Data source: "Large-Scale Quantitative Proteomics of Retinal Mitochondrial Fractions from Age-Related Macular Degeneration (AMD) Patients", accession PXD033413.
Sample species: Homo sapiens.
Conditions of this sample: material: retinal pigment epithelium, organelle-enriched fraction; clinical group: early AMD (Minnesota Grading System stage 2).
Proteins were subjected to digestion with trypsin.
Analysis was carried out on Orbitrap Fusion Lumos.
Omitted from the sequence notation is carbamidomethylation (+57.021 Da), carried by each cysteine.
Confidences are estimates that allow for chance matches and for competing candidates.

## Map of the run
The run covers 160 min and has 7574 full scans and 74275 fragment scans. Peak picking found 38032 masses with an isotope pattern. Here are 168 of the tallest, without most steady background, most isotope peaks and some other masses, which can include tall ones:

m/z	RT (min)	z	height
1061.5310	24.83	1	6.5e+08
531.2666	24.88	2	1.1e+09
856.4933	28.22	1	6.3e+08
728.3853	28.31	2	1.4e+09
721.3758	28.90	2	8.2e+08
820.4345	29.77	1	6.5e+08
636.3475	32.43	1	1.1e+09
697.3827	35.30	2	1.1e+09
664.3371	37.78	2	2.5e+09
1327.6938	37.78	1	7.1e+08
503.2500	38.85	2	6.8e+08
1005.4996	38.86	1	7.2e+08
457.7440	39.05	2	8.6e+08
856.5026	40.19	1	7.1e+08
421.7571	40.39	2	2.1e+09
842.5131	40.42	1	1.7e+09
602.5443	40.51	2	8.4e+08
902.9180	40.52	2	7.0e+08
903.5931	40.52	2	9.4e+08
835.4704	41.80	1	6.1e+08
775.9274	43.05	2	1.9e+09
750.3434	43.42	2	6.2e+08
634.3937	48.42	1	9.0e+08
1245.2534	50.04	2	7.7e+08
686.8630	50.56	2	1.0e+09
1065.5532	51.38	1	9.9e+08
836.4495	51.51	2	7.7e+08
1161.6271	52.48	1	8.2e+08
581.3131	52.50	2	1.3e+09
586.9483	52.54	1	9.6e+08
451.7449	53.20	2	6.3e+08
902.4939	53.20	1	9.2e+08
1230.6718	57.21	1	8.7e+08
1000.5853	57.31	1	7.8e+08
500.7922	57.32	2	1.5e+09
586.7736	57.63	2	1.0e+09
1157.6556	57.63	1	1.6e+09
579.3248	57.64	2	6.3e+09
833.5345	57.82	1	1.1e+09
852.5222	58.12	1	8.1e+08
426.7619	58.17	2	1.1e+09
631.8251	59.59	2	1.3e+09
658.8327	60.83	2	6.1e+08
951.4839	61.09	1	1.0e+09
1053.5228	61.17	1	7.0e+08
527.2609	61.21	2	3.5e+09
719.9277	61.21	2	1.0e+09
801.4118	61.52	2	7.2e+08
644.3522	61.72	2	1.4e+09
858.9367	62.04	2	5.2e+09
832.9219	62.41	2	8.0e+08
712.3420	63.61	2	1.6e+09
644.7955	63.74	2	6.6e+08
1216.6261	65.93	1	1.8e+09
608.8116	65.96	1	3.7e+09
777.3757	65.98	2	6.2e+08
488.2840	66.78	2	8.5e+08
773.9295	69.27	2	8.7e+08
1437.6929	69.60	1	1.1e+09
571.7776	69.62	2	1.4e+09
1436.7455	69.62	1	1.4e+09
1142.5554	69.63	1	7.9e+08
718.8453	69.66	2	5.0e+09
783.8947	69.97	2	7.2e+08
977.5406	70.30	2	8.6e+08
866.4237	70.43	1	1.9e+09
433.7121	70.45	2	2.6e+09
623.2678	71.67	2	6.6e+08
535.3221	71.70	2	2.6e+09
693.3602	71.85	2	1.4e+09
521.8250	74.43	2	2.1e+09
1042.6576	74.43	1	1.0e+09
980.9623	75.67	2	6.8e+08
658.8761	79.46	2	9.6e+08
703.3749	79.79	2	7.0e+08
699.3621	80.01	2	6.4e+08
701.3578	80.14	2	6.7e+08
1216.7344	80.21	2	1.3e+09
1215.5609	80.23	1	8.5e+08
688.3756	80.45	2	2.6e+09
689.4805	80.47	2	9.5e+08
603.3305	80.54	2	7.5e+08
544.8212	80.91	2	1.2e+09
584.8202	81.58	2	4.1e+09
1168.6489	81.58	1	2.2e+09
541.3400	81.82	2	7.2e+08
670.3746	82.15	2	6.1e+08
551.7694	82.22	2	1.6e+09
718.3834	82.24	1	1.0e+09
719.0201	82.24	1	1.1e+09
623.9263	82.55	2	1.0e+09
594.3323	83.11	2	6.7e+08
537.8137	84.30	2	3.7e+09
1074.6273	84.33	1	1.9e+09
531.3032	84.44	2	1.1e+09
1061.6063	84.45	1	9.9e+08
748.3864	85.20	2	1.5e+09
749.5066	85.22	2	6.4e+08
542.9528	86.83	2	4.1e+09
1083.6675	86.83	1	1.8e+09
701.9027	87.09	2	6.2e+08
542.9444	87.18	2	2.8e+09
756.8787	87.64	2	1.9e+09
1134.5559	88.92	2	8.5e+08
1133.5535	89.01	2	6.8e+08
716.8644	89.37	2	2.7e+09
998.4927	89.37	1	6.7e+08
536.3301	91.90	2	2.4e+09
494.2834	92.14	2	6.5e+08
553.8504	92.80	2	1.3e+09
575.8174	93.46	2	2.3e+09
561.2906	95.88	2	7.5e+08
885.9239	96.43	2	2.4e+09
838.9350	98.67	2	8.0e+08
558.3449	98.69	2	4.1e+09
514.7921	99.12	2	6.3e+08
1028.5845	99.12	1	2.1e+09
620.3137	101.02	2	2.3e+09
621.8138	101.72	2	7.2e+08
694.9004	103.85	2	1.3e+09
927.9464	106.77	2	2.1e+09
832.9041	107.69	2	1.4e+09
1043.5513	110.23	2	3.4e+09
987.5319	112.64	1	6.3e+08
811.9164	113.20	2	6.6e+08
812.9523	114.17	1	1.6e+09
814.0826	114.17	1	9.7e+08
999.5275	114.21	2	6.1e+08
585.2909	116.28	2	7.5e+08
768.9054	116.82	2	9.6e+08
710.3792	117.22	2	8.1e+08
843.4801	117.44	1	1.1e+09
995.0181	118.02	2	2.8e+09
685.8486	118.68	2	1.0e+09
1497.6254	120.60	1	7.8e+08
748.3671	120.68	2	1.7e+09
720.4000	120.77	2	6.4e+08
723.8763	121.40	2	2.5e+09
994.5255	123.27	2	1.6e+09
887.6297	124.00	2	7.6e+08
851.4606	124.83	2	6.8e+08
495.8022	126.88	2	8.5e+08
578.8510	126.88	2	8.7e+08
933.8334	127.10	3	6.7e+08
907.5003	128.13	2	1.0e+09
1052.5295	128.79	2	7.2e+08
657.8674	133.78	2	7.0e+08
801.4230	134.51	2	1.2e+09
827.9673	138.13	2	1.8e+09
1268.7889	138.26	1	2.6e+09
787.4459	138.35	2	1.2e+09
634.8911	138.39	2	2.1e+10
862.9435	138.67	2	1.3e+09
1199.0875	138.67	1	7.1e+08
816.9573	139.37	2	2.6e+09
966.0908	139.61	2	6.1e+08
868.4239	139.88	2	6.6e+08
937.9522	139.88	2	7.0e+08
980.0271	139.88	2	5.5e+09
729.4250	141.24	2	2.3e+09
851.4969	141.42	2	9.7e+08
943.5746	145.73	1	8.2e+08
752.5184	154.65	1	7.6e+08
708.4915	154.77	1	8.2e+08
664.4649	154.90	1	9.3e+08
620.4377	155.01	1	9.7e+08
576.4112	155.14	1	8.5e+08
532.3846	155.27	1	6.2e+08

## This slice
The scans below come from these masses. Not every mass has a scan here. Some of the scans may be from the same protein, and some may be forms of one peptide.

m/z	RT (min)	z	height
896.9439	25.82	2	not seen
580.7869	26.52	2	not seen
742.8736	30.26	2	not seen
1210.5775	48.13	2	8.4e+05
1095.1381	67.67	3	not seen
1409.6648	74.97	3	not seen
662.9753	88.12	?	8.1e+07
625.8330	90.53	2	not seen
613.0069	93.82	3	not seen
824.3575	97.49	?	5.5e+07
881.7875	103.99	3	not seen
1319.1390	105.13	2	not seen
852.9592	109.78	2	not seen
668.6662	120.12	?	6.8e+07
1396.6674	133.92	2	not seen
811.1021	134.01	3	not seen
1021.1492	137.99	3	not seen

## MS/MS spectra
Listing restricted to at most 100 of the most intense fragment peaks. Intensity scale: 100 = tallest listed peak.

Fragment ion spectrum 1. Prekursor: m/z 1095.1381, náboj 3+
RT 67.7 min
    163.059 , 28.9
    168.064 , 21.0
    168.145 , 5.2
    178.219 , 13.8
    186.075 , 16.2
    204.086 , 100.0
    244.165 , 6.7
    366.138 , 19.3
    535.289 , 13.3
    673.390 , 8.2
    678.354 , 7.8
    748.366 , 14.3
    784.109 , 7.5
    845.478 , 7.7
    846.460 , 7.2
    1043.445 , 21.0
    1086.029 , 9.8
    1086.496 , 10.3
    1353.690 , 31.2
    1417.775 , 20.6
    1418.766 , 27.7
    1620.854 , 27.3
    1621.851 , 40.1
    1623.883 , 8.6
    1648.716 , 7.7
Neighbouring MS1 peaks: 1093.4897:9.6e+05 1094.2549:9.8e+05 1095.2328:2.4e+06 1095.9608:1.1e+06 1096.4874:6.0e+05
Peptide: N[Glycan:HexNAc2Hex9]LTLMATTSQLPK via the M+1 peak
Confidence in the match: 90%
Fragment matches:
- y2, 244.165
- y6, 673.390
- y8, 845.478
- ox HexNAc-2H2O, 168.064
- ox HexNAc-H2O, 186.075
- ox HexNAc, 204.086
- ox HexHexNAc, 366.138
- Y0, 1417.775
- Y1, 1620.854
- Y0 iso1, 1418.766
- Y1 iso1, 1621.851

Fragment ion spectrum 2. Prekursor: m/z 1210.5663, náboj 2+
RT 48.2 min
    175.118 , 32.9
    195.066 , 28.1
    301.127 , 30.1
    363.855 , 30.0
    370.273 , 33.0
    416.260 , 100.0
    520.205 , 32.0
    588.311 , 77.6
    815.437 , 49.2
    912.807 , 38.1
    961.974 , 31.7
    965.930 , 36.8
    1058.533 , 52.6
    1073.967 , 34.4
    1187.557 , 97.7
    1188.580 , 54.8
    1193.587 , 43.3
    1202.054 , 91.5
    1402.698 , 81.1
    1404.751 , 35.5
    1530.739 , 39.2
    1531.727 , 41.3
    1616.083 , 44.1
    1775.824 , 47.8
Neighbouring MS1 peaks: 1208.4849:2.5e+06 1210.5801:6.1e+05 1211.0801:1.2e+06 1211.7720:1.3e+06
Peptide: LQEQFDEQSKENENIGDQLR
Confidence in the match: 90%
Fragment matches:
- y1, 175.118
- y3, 416.260
- y5, 588.311
- y7, 815.437
- y9, 1058.533
- y10, 1187.557
- y12, 1402.698
- y13, 1530.739
- parent-NH3 2+, 1202.054
- internal EQFD, 520.205

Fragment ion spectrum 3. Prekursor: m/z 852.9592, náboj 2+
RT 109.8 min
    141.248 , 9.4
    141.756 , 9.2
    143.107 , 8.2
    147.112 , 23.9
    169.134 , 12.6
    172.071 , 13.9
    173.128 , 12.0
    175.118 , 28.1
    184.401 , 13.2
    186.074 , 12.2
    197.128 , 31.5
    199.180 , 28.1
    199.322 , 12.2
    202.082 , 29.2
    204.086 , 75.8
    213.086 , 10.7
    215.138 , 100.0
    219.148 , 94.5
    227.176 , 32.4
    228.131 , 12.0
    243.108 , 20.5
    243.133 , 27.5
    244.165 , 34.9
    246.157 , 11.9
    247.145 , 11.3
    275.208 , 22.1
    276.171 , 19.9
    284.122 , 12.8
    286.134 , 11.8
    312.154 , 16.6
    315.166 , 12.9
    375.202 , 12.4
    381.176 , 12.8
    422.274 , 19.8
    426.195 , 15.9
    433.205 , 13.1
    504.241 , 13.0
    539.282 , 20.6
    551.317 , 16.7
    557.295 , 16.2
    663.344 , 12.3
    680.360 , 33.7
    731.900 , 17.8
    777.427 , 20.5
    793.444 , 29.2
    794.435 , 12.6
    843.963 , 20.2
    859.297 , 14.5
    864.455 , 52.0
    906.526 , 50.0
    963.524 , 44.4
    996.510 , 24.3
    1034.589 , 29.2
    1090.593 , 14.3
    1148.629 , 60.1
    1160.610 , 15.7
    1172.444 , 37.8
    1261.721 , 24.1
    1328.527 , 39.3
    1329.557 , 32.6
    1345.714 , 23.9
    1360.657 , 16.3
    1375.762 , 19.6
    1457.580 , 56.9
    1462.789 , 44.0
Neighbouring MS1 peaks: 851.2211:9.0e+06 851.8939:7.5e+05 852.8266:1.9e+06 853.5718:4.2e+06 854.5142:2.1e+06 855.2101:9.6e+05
Peptide: EISNLNQLIEEFKK
Confidence in the match: 99%
Fragment matches:
- y1, 147.112
- y2, 275.208
- y3, 422.274
- y4, 551.317
- y5, 680.360
- y6, 793.444
- y7, 906.526
- y8, 1034.589
- y9, 1148.629
- y10, 1261.721
- y11, 1375.762
- y12, 1462.789
- y12 2+, 731.900
- b2, 243.133
- b5, 557.295
- y5-NH3, 663.344
- b3-H2O, 312.154
- b4-H2O, 426.195
- b5-H2O, 539.282
- a2, 215.138
- parent-H2O 2+, 843.963
- internal ISN, 315.166

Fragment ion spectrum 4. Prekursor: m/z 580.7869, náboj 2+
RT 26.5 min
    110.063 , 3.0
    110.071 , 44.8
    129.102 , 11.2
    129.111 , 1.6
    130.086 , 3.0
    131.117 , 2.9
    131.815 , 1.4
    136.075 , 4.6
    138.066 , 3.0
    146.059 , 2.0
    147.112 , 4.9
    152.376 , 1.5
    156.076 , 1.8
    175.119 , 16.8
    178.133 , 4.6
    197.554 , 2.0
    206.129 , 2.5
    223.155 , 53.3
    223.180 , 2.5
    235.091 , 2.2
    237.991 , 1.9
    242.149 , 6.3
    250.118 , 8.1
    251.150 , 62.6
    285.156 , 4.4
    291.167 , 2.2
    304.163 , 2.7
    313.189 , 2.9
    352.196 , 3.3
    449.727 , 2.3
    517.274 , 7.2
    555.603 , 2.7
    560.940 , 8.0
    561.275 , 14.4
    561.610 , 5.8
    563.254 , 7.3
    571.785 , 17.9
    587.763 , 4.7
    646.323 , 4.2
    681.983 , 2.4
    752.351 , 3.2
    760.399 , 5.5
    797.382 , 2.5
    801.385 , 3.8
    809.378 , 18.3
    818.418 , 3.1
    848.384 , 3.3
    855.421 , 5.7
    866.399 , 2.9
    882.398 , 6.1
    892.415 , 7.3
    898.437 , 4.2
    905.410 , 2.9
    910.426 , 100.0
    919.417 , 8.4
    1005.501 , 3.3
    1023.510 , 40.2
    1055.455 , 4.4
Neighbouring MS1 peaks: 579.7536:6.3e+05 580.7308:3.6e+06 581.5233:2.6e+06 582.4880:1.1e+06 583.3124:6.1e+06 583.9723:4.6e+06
Peptide: HLTYENVER
Confidence in the match: 99%
Fragment matches:
- y1, 175.119
- y2, 304.163
- y4, 517.274
- y6, 809.378
- y7, 910.426
- y8, 1023.510
- b2, 251.150
- b3, 352.196
- y7-H2O, 892.415
- y8-H2O, 1005.501
- a2, 223.155
- parent-H2O 2+, 571.785
- immonium H, 110.071
- immonium Y, 136.075

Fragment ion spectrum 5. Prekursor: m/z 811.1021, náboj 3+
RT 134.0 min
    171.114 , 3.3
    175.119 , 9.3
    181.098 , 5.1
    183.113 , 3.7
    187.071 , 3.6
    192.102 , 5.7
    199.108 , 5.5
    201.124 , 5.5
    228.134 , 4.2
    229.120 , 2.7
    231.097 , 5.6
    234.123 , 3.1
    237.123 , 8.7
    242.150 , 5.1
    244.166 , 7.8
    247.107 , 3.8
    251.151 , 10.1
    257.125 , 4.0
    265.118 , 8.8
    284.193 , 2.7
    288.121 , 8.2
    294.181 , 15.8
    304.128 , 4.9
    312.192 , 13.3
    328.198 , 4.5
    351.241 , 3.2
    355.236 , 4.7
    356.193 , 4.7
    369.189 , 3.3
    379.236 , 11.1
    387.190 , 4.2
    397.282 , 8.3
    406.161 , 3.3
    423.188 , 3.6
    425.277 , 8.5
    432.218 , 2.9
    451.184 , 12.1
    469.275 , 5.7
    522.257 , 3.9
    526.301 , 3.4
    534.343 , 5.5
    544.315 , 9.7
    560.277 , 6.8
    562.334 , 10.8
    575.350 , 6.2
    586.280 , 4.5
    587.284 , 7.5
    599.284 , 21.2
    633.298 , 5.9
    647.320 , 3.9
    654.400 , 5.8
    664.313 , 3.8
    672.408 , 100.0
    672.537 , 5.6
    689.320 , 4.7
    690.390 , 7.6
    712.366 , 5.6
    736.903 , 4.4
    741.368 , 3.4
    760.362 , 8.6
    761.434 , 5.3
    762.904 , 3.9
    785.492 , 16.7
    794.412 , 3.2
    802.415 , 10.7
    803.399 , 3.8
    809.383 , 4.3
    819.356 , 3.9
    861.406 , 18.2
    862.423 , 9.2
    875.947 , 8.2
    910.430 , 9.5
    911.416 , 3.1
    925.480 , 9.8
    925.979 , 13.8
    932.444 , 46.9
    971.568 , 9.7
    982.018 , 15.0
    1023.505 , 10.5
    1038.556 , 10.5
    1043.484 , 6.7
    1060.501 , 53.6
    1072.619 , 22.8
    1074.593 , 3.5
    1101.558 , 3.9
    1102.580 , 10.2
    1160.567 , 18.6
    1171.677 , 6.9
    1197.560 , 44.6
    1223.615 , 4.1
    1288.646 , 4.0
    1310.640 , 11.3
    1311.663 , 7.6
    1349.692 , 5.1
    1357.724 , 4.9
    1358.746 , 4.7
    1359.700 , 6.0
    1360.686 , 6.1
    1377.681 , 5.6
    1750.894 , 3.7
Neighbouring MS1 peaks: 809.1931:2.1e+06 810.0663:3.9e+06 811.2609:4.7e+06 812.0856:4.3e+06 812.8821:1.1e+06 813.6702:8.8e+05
Relative to scan 4, the neutral mass is about 1270.73 Da heavier. Shared peaks include that scan's y1, y6, y7 and y8.
Peptide: GAVGALLVYDIAKHLTYENVER
Confidence in the match: 99%
Fragment matches:
- y1, 175.119
- y6, 809.383
- y7, 910.430
- y8, 1023.505
- y9, 1160.567
- y10, 1288.646
- y11, 1359.700
- y12 2+, 736.903
- y13 2+, 794.412
- y14, 1750.894
- y14 2+, 875.947
- y15 2+, 925.480
- y16 2+, 982.018
- y17 2+, 1038.556
- y19 2+, 1102.580
- b3, 228.134
- b5, 356.193
- b6, 469.275
- b11, 1072.619
- b15 2+, 761.434
- a5, 328.198
- y15 2+ iso1, 925.979
Likely co-fragmented peptide: YTGEVTWIPPAIFK [z=2] - b2 265.118, y2 294.181, b4 451.184, y6 672.408, y7 785.492, y8 971.568

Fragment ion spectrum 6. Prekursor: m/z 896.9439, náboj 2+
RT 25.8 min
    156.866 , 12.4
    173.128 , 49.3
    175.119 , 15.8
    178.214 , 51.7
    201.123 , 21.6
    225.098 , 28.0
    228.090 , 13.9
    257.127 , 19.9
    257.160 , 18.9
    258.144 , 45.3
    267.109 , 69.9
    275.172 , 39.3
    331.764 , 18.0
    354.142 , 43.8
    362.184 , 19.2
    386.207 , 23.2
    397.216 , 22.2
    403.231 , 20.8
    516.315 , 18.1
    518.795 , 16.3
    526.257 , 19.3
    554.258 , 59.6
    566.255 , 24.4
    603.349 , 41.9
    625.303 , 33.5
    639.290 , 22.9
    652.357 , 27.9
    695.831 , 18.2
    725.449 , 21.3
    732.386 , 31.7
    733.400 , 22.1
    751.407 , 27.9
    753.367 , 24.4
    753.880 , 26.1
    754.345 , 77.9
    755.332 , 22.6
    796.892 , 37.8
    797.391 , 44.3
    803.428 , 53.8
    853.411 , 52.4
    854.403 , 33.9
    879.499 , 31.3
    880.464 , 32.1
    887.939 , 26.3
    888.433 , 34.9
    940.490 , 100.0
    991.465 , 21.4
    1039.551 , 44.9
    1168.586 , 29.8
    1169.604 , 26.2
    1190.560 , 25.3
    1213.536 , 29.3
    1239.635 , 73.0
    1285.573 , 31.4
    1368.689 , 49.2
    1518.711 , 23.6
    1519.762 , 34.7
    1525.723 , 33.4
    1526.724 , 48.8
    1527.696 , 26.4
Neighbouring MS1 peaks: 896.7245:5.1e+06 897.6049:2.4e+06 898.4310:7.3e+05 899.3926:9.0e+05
Peptide: TVSHEAEVHAESLQQK
Confidence in the match: 99%
Fragment matches:
- y2, 275.172
- y3, 403.231
- y4, 516.315
- y5, 603.349
- y6, 732.386
- y7, 803.428
- y8, 940.490
- y9, 1039.551
- y10, 1168.586
- y11, 1239.635
- y12, 1368.689
- y13 2+, 753.367
- y14 2+, 796.892
- b2, 201.123
- b5, 554.258
- b6, 625.303
- b7, 754.345
- b8, 853.411
- b11, 1190.560
- b12 2+, 639.290
- b13 2+, 695.831
- b14, 1518.711
- y2-H2O, 257.160
- y2-NH3, 258.144
- y3-NH3, 386.207
- a2, 173.128
- parent-H2O 2+, 887.939
- parent-NH3 2+, 888.433
- internal SH, 225.098
- internal QQ, 257.127
- internal HE, 267.109
- internal SHE, 354.142
- y14 2+ iso1, 797.391

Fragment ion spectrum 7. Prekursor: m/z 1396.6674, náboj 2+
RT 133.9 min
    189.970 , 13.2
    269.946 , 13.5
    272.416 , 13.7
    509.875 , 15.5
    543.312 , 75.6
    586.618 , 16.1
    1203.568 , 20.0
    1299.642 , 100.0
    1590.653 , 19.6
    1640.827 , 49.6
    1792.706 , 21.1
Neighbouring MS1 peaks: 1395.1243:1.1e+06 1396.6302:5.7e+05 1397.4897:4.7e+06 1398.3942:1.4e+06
Peptide: VFLEDTGQDFPLMPNEESSLPAVEK
Confidence in the match: 60%
Fragment matches:
- y5, 543.312
- y12, 1299.642
- y15, 1640.827

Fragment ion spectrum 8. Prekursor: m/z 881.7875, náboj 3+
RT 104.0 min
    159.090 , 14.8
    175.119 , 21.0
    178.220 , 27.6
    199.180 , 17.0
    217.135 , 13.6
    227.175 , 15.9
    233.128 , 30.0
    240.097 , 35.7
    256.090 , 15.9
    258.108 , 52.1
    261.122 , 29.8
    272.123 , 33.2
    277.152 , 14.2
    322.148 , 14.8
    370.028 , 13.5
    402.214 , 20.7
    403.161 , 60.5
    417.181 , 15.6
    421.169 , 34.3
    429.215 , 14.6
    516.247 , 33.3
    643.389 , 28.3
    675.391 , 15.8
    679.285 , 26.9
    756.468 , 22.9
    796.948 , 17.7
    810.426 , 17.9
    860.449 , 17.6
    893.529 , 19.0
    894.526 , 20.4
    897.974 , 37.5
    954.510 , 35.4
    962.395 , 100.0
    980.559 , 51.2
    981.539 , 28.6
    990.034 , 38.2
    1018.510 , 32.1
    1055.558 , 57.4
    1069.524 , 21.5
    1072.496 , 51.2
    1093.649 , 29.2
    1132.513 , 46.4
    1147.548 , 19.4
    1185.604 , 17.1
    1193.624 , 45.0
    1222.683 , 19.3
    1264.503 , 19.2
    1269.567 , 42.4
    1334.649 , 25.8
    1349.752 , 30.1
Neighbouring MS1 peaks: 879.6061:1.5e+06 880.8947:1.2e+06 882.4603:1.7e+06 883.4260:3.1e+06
Peptide: EQYLMAISDKDQQLSHLQNLIR
Confidence in the match: 99%
Fragment matches:
- y1, 175.119
- y5, 643.389
- y6, 756.468
- y7, 893.529
- y8, 980.559
- y9, 1093.649
- y11, 1349.752
- y11 2+, 675.391
- y13 2+, 796.948
- y15 2+, 897.974
- y16 2+, 954.510
- y17 2+, 990.034
- y18 2+, 1055.558
- y20 2+, 1193.624
- b2, 258.108
- b3, 421.169
- y17-NH3 2+, 981.539
- b2-H2O, 240.097
- b3-H2O, 403.161
- b4-H2O, 516.247
- internal LI-CO, 199.180
- internal LI, 227.175
- internal YL, 277.152
- y7 iso1, 894.526

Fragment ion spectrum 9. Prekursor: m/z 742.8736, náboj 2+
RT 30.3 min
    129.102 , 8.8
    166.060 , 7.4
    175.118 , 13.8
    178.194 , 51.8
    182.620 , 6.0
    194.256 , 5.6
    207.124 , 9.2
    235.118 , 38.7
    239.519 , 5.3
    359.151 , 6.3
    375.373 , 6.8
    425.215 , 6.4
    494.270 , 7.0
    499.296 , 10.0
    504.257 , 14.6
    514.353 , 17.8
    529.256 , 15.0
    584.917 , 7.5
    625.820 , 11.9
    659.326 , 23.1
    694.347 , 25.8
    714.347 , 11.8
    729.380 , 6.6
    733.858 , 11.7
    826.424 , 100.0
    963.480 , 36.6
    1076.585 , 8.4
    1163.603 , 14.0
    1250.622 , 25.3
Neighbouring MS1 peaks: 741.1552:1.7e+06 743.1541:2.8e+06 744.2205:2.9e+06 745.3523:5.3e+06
Peptide: PHSSLHPSIPCPR
Confidence in the match: 99%
Fragment matches:
- y1, 175.118
- y4, 529.256
- y6, 729.380
- y7, 826.424
- y8, 963.480
- y9, 1076.585
- y10, 1163.603
- y11, 1250.622
- y11 2+, 625.820
- y12 2+, 694.347
- b2, 235.118
- b6, 659.326
- b5-H2O, 504.257
- a2, 207.124
- parent-H2O 2+, 733.858
- internal HSSL, 425.215

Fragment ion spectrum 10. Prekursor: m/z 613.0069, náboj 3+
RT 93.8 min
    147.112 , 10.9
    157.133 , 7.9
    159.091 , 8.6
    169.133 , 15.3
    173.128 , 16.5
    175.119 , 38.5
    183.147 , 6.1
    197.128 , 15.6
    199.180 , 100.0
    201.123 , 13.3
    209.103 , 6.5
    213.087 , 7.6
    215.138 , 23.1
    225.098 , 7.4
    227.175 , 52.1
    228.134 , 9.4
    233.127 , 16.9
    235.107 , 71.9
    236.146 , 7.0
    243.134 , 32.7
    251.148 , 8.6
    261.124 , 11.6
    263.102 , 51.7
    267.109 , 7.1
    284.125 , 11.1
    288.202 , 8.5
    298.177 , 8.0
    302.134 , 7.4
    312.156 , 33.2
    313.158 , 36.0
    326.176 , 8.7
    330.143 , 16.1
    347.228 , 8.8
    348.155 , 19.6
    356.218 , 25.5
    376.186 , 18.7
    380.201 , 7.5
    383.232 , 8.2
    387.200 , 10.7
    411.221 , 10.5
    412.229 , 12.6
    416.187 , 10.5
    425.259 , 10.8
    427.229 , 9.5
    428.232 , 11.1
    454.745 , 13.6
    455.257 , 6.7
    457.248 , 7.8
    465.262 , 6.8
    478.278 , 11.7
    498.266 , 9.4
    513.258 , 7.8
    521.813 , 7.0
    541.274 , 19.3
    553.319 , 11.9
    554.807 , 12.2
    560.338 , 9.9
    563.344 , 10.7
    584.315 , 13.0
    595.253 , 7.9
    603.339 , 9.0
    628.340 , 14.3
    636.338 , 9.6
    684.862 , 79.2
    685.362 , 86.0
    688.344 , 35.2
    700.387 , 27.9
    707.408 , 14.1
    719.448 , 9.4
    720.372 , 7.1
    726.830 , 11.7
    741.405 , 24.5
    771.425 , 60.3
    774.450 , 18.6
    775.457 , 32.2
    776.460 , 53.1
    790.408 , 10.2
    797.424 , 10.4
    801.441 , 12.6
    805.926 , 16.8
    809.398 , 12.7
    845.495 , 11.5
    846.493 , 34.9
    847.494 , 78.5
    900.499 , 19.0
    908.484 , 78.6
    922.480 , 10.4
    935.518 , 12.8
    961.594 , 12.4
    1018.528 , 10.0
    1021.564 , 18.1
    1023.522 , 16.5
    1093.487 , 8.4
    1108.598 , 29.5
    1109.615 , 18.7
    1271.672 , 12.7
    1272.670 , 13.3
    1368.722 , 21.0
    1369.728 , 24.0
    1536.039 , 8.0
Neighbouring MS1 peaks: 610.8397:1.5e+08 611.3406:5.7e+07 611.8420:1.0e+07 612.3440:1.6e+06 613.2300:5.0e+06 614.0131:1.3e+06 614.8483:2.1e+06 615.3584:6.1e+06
Peptide: ILELPYSIHAFQHLR
Confidence in the match: 99%
Fragment matches:
- y1, 175.119
- y2, 288.202
- y3, 425.259
- y4, 553.319
- y5, 700.387
- y6, 771.425
- y7, 908.484
- y7 2+, 454.745
- y8, 1021.564
- y9, 1108.598
- y9 2+, 554.807
- y10, 1271.672
- y10 2+, 636.338
- y11, 1368.722
- y11 2+, 684.862
- y12 2+, 741.405
- y13 2+, 805.926
- b2, 227.175
- b3, 356.218
- a2, 199.180
- internal PYS-H2O, 330.143
- internal PYS, 348.155
- y11 2+ iso1, 685.362
- y10 iso1, 1272.670
- y11 iso1, 1369.728

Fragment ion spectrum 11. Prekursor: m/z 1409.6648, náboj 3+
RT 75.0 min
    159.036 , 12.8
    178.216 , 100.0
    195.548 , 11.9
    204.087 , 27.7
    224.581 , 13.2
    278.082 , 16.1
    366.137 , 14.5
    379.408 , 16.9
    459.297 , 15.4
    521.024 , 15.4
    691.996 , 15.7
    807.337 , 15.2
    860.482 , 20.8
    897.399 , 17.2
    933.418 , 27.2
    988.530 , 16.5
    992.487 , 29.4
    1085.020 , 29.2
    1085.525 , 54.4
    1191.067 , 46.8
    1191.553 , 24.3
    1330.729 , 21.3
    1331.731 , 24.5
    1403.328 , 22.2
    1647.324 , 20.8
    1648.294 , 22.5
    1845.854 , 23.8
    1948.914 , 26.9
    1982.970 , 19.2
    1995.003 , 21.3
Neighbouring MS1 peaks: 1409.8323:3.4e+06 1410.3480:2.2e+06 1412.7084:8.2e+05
Peptide: ATEQHHTQPVLESNLCPDWPSHSEDASALQGGTSVAQIK via the M+1 peak
Confidence in the match: 60%
Fragment matches:
- y4, 459.297
- y9, 860.482
- y10, 988.530
- y14, 1330.729
- y20, 1982.970
- y21 2+, 1085.020
- y23 2+, 1191.067
- b8, 933.418
- b16, 1845.854
- parent-H2O 3+, 1403.328
- y21 2+ iso1, 1085.525
- y14 iso1, 1331.731

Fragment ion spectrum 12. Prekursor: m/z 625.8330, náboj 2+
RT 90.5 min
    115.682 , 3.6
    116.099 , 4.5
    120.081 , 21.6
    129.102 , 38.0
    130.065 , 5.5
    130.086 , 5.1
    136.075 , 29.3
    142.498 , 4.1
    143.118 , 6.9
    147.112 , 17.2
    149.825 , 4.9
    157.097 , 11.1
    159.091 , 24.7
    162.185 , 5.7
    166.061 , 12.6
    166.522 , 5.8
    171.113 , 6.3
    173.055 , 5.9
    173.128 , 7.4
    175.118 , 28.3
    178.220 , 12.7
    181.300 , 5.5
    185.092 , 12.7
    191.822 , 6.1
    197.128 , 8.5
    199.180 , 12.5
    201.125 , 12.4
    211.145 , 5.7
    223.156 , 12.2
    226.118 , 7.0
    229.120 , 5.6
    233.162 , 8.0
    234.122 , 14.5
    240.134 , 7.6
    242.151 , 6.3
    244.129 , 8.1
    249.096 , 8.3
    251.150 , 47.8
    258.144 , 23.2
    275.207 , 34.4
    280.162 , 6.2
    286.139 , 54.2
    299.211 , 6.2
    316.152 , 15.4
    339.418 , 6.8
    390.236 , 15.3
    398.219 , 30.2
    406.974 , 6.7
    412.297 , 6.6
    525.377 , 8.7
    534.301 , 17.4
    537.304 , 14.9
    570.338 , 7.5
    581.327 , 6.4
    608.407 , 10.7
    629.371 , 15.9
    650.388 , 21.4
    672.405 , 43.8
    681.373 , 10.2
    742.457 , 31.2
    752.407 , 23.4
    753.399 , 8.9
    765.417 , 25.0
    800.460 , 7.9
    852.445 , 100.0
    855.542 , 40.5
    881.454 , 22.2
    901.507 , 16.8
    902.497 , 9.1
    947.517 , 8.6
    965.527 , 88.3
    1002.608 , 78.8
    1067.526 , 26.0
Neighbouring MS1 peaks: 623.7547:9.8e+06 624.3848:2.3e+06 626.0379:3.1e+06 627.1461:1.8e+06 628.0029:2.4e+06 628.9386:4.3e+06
Peptide: DGIISDIFDKK
Confidence in the match: 99%
Fragment matches:
- y1, 147.112
- y2, 275.207
- y3, 390.236
- y4, 537.304
- y5, 650.388
- y6, 765.417
- y7, 852.445
- y8, 965.527
- b2, 173.055
- b3, 286.139
- y1-H2O, 129.102
- y1-NH3, 130.086
- y8-H2O, 947.517
- a3, 258.144
- internal ISD, 316.152
- immonium F, 120.081

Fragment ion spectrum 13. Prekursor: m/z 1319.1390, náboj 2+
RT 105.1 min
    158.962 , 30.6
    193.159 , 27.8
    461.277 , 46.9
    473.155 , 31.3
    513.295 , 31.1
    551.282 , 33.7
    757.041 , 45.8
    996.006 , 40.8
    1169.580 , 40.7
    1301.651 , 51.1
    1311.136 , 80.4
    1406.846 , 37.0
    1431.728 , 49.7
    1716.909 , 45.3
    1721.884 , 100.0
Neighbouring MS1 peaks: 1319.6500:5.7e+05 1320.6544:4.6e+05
Peptide: NADNNSSAFTALSEERDQLLSQVK
Confidence in the match: 60%
Fragment matches:
- y4, 461.277
- y12, 1431.728
- y15, 1716.909

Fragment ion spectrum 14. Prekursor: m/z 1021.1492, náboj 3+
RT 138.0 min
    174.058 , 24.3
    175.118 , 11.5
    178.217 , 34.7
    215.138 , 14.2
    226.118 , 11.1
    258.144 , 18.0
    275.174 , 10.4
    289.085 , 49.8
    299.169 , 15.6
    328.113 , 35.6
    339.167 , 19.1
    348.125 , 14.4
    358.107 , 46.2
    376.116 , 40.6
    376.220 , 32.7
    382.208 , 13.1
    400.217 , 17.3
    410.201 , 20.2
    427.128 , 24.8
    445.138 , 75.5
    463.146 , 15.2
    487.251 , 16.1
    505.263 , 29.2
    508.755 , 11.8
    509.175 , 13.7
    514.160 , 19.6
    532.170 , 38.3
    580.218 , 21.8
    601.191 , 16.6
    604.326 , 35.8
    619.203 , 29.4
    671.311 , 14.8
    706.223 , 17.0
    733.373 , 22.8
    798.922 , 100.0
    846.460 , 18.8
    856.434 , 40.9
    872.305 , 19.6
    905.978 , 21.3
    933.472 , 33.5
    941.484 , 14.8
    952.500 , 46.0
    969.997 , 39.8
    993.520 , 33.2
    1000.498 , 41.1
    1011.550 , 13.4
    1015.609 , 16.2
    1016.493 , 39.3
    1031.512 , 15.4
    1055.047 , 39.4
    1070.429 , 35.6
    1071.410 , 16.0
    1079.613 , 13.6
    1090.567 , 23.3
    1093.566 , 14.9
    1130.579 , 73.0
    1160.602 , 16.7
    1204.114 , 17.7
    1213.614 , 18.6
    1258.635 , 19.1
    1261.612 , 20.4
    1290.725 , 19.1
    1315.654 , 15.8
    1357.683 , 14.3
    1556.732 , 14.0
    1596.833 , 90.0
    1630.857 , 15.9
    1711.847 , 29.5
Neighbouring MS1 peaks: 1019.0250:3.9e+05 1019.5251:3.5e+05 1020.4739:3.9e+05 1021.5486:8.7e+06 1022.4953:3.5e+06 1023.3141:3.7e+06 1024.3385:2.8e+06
Peptide: [Acetyl]-MDSSSSSSAAGLGAVDPQLQHFIEVETQK
Confidence in the match: 99%
Fragment matches:
- y2, 275.174
- y3, 376.220
- y4, 505.263
- y5, 604.326
- y6, 733.373
- y7, 846.460
- y8, 993.520
- y9, 1130.579
- y10, 1258.635
- y13, 1596.833
- y13 2+, 798.922
- y14, 1711.847
- y14 2+, 856.434
- y15 2+, 905.978
- y16 2+, 941.484
- y17 2+, 969.997
- y19 2+, 1055.047
- y20 2+, 1090.567
- b1, 174.058
- b2, 289.085
- b3, 376.116
- b4, 463.146
- y2-NH3, 258.144
- y4-H2O, 487.251
- y22-H2O 2+, 1160.602
- y23-H2O 2+, 1204.114
- b3-H2O, 358.107
- b4-H2O, 445.138
- b5-H2O, 532.170
- b6-H2O, 619.203
- b7-H2O, 706.223
- a3, 348.125
- internal PQ, 226.118
- internal AGLG, 299.169

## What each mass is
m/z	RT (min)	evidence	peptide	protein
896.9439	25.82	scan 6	TVSHEAEVHAESLQQK	GOLGB1
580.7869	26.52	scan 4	HLTYENVER	RAB11B (or a close relative)
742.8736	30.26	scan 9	PHSSLHPSIPCPR	STING1
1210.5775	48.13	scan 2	LQEQFDEQSKENENIGDQLR	GOLGB1
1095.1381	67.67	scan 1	N[Glycan:HexNAc2Hex9]LTLMATTSQLPK via the M+1 peak	ACP2
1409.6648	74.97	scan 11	ATEQHHTQPVLESNLCPDWPSHSEDASALQGGTSVAQIK via the M+1 peak (uncertain)	GOLGB1, if the peptide is right
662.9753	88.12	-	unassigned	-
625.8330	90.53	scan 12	DGIISDIFDKK	EIF2AK2
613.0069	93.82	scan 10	ILELPYSIHAFQHLR	TTC17
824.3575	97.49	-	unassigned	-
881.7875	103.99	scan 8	EQYLMAISDKDQQLSHLQNLIR	GOLGB1
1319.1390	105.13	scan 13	NADNNSSAFTALSEERDQLLSQVK (uncertain)	GOLGB1, if the peptide is right
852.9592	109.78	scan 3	EISNLNQLIEEFKK	GOLGB1
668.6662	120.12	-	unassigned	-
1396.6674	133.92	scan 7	VFLEDTGQDFPLMPNEESSLPAVEK (uncertain)	GOLGB1, if the peptide is right
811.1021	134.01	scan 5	GAVGALLVYDIAKHLTYENVER	RAB11B (or a close relative)
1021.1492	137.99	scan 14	[Acetyl]-MDSSSSSSAAGLGAVDPQLQHFIEVETQK	TIMM8A

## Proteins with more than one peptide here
- Scans 2, 3, 6 and 8: 4 peptides of Golgin subfamily B member 1 (GOLGB1, Q14789). These scans cover residues 717-730, 1215-1234, 1358-1373 and 2968-2989 of its 3259 residues. Scans 7, 11 and 13 may belong here too.
- Scans 4 and 5: 2 peptides of Ras-related protein Rab-11B (RAB11B, Q15907). These scans cover residues 83-104 of its 218 residues. Each could also come from a close relative.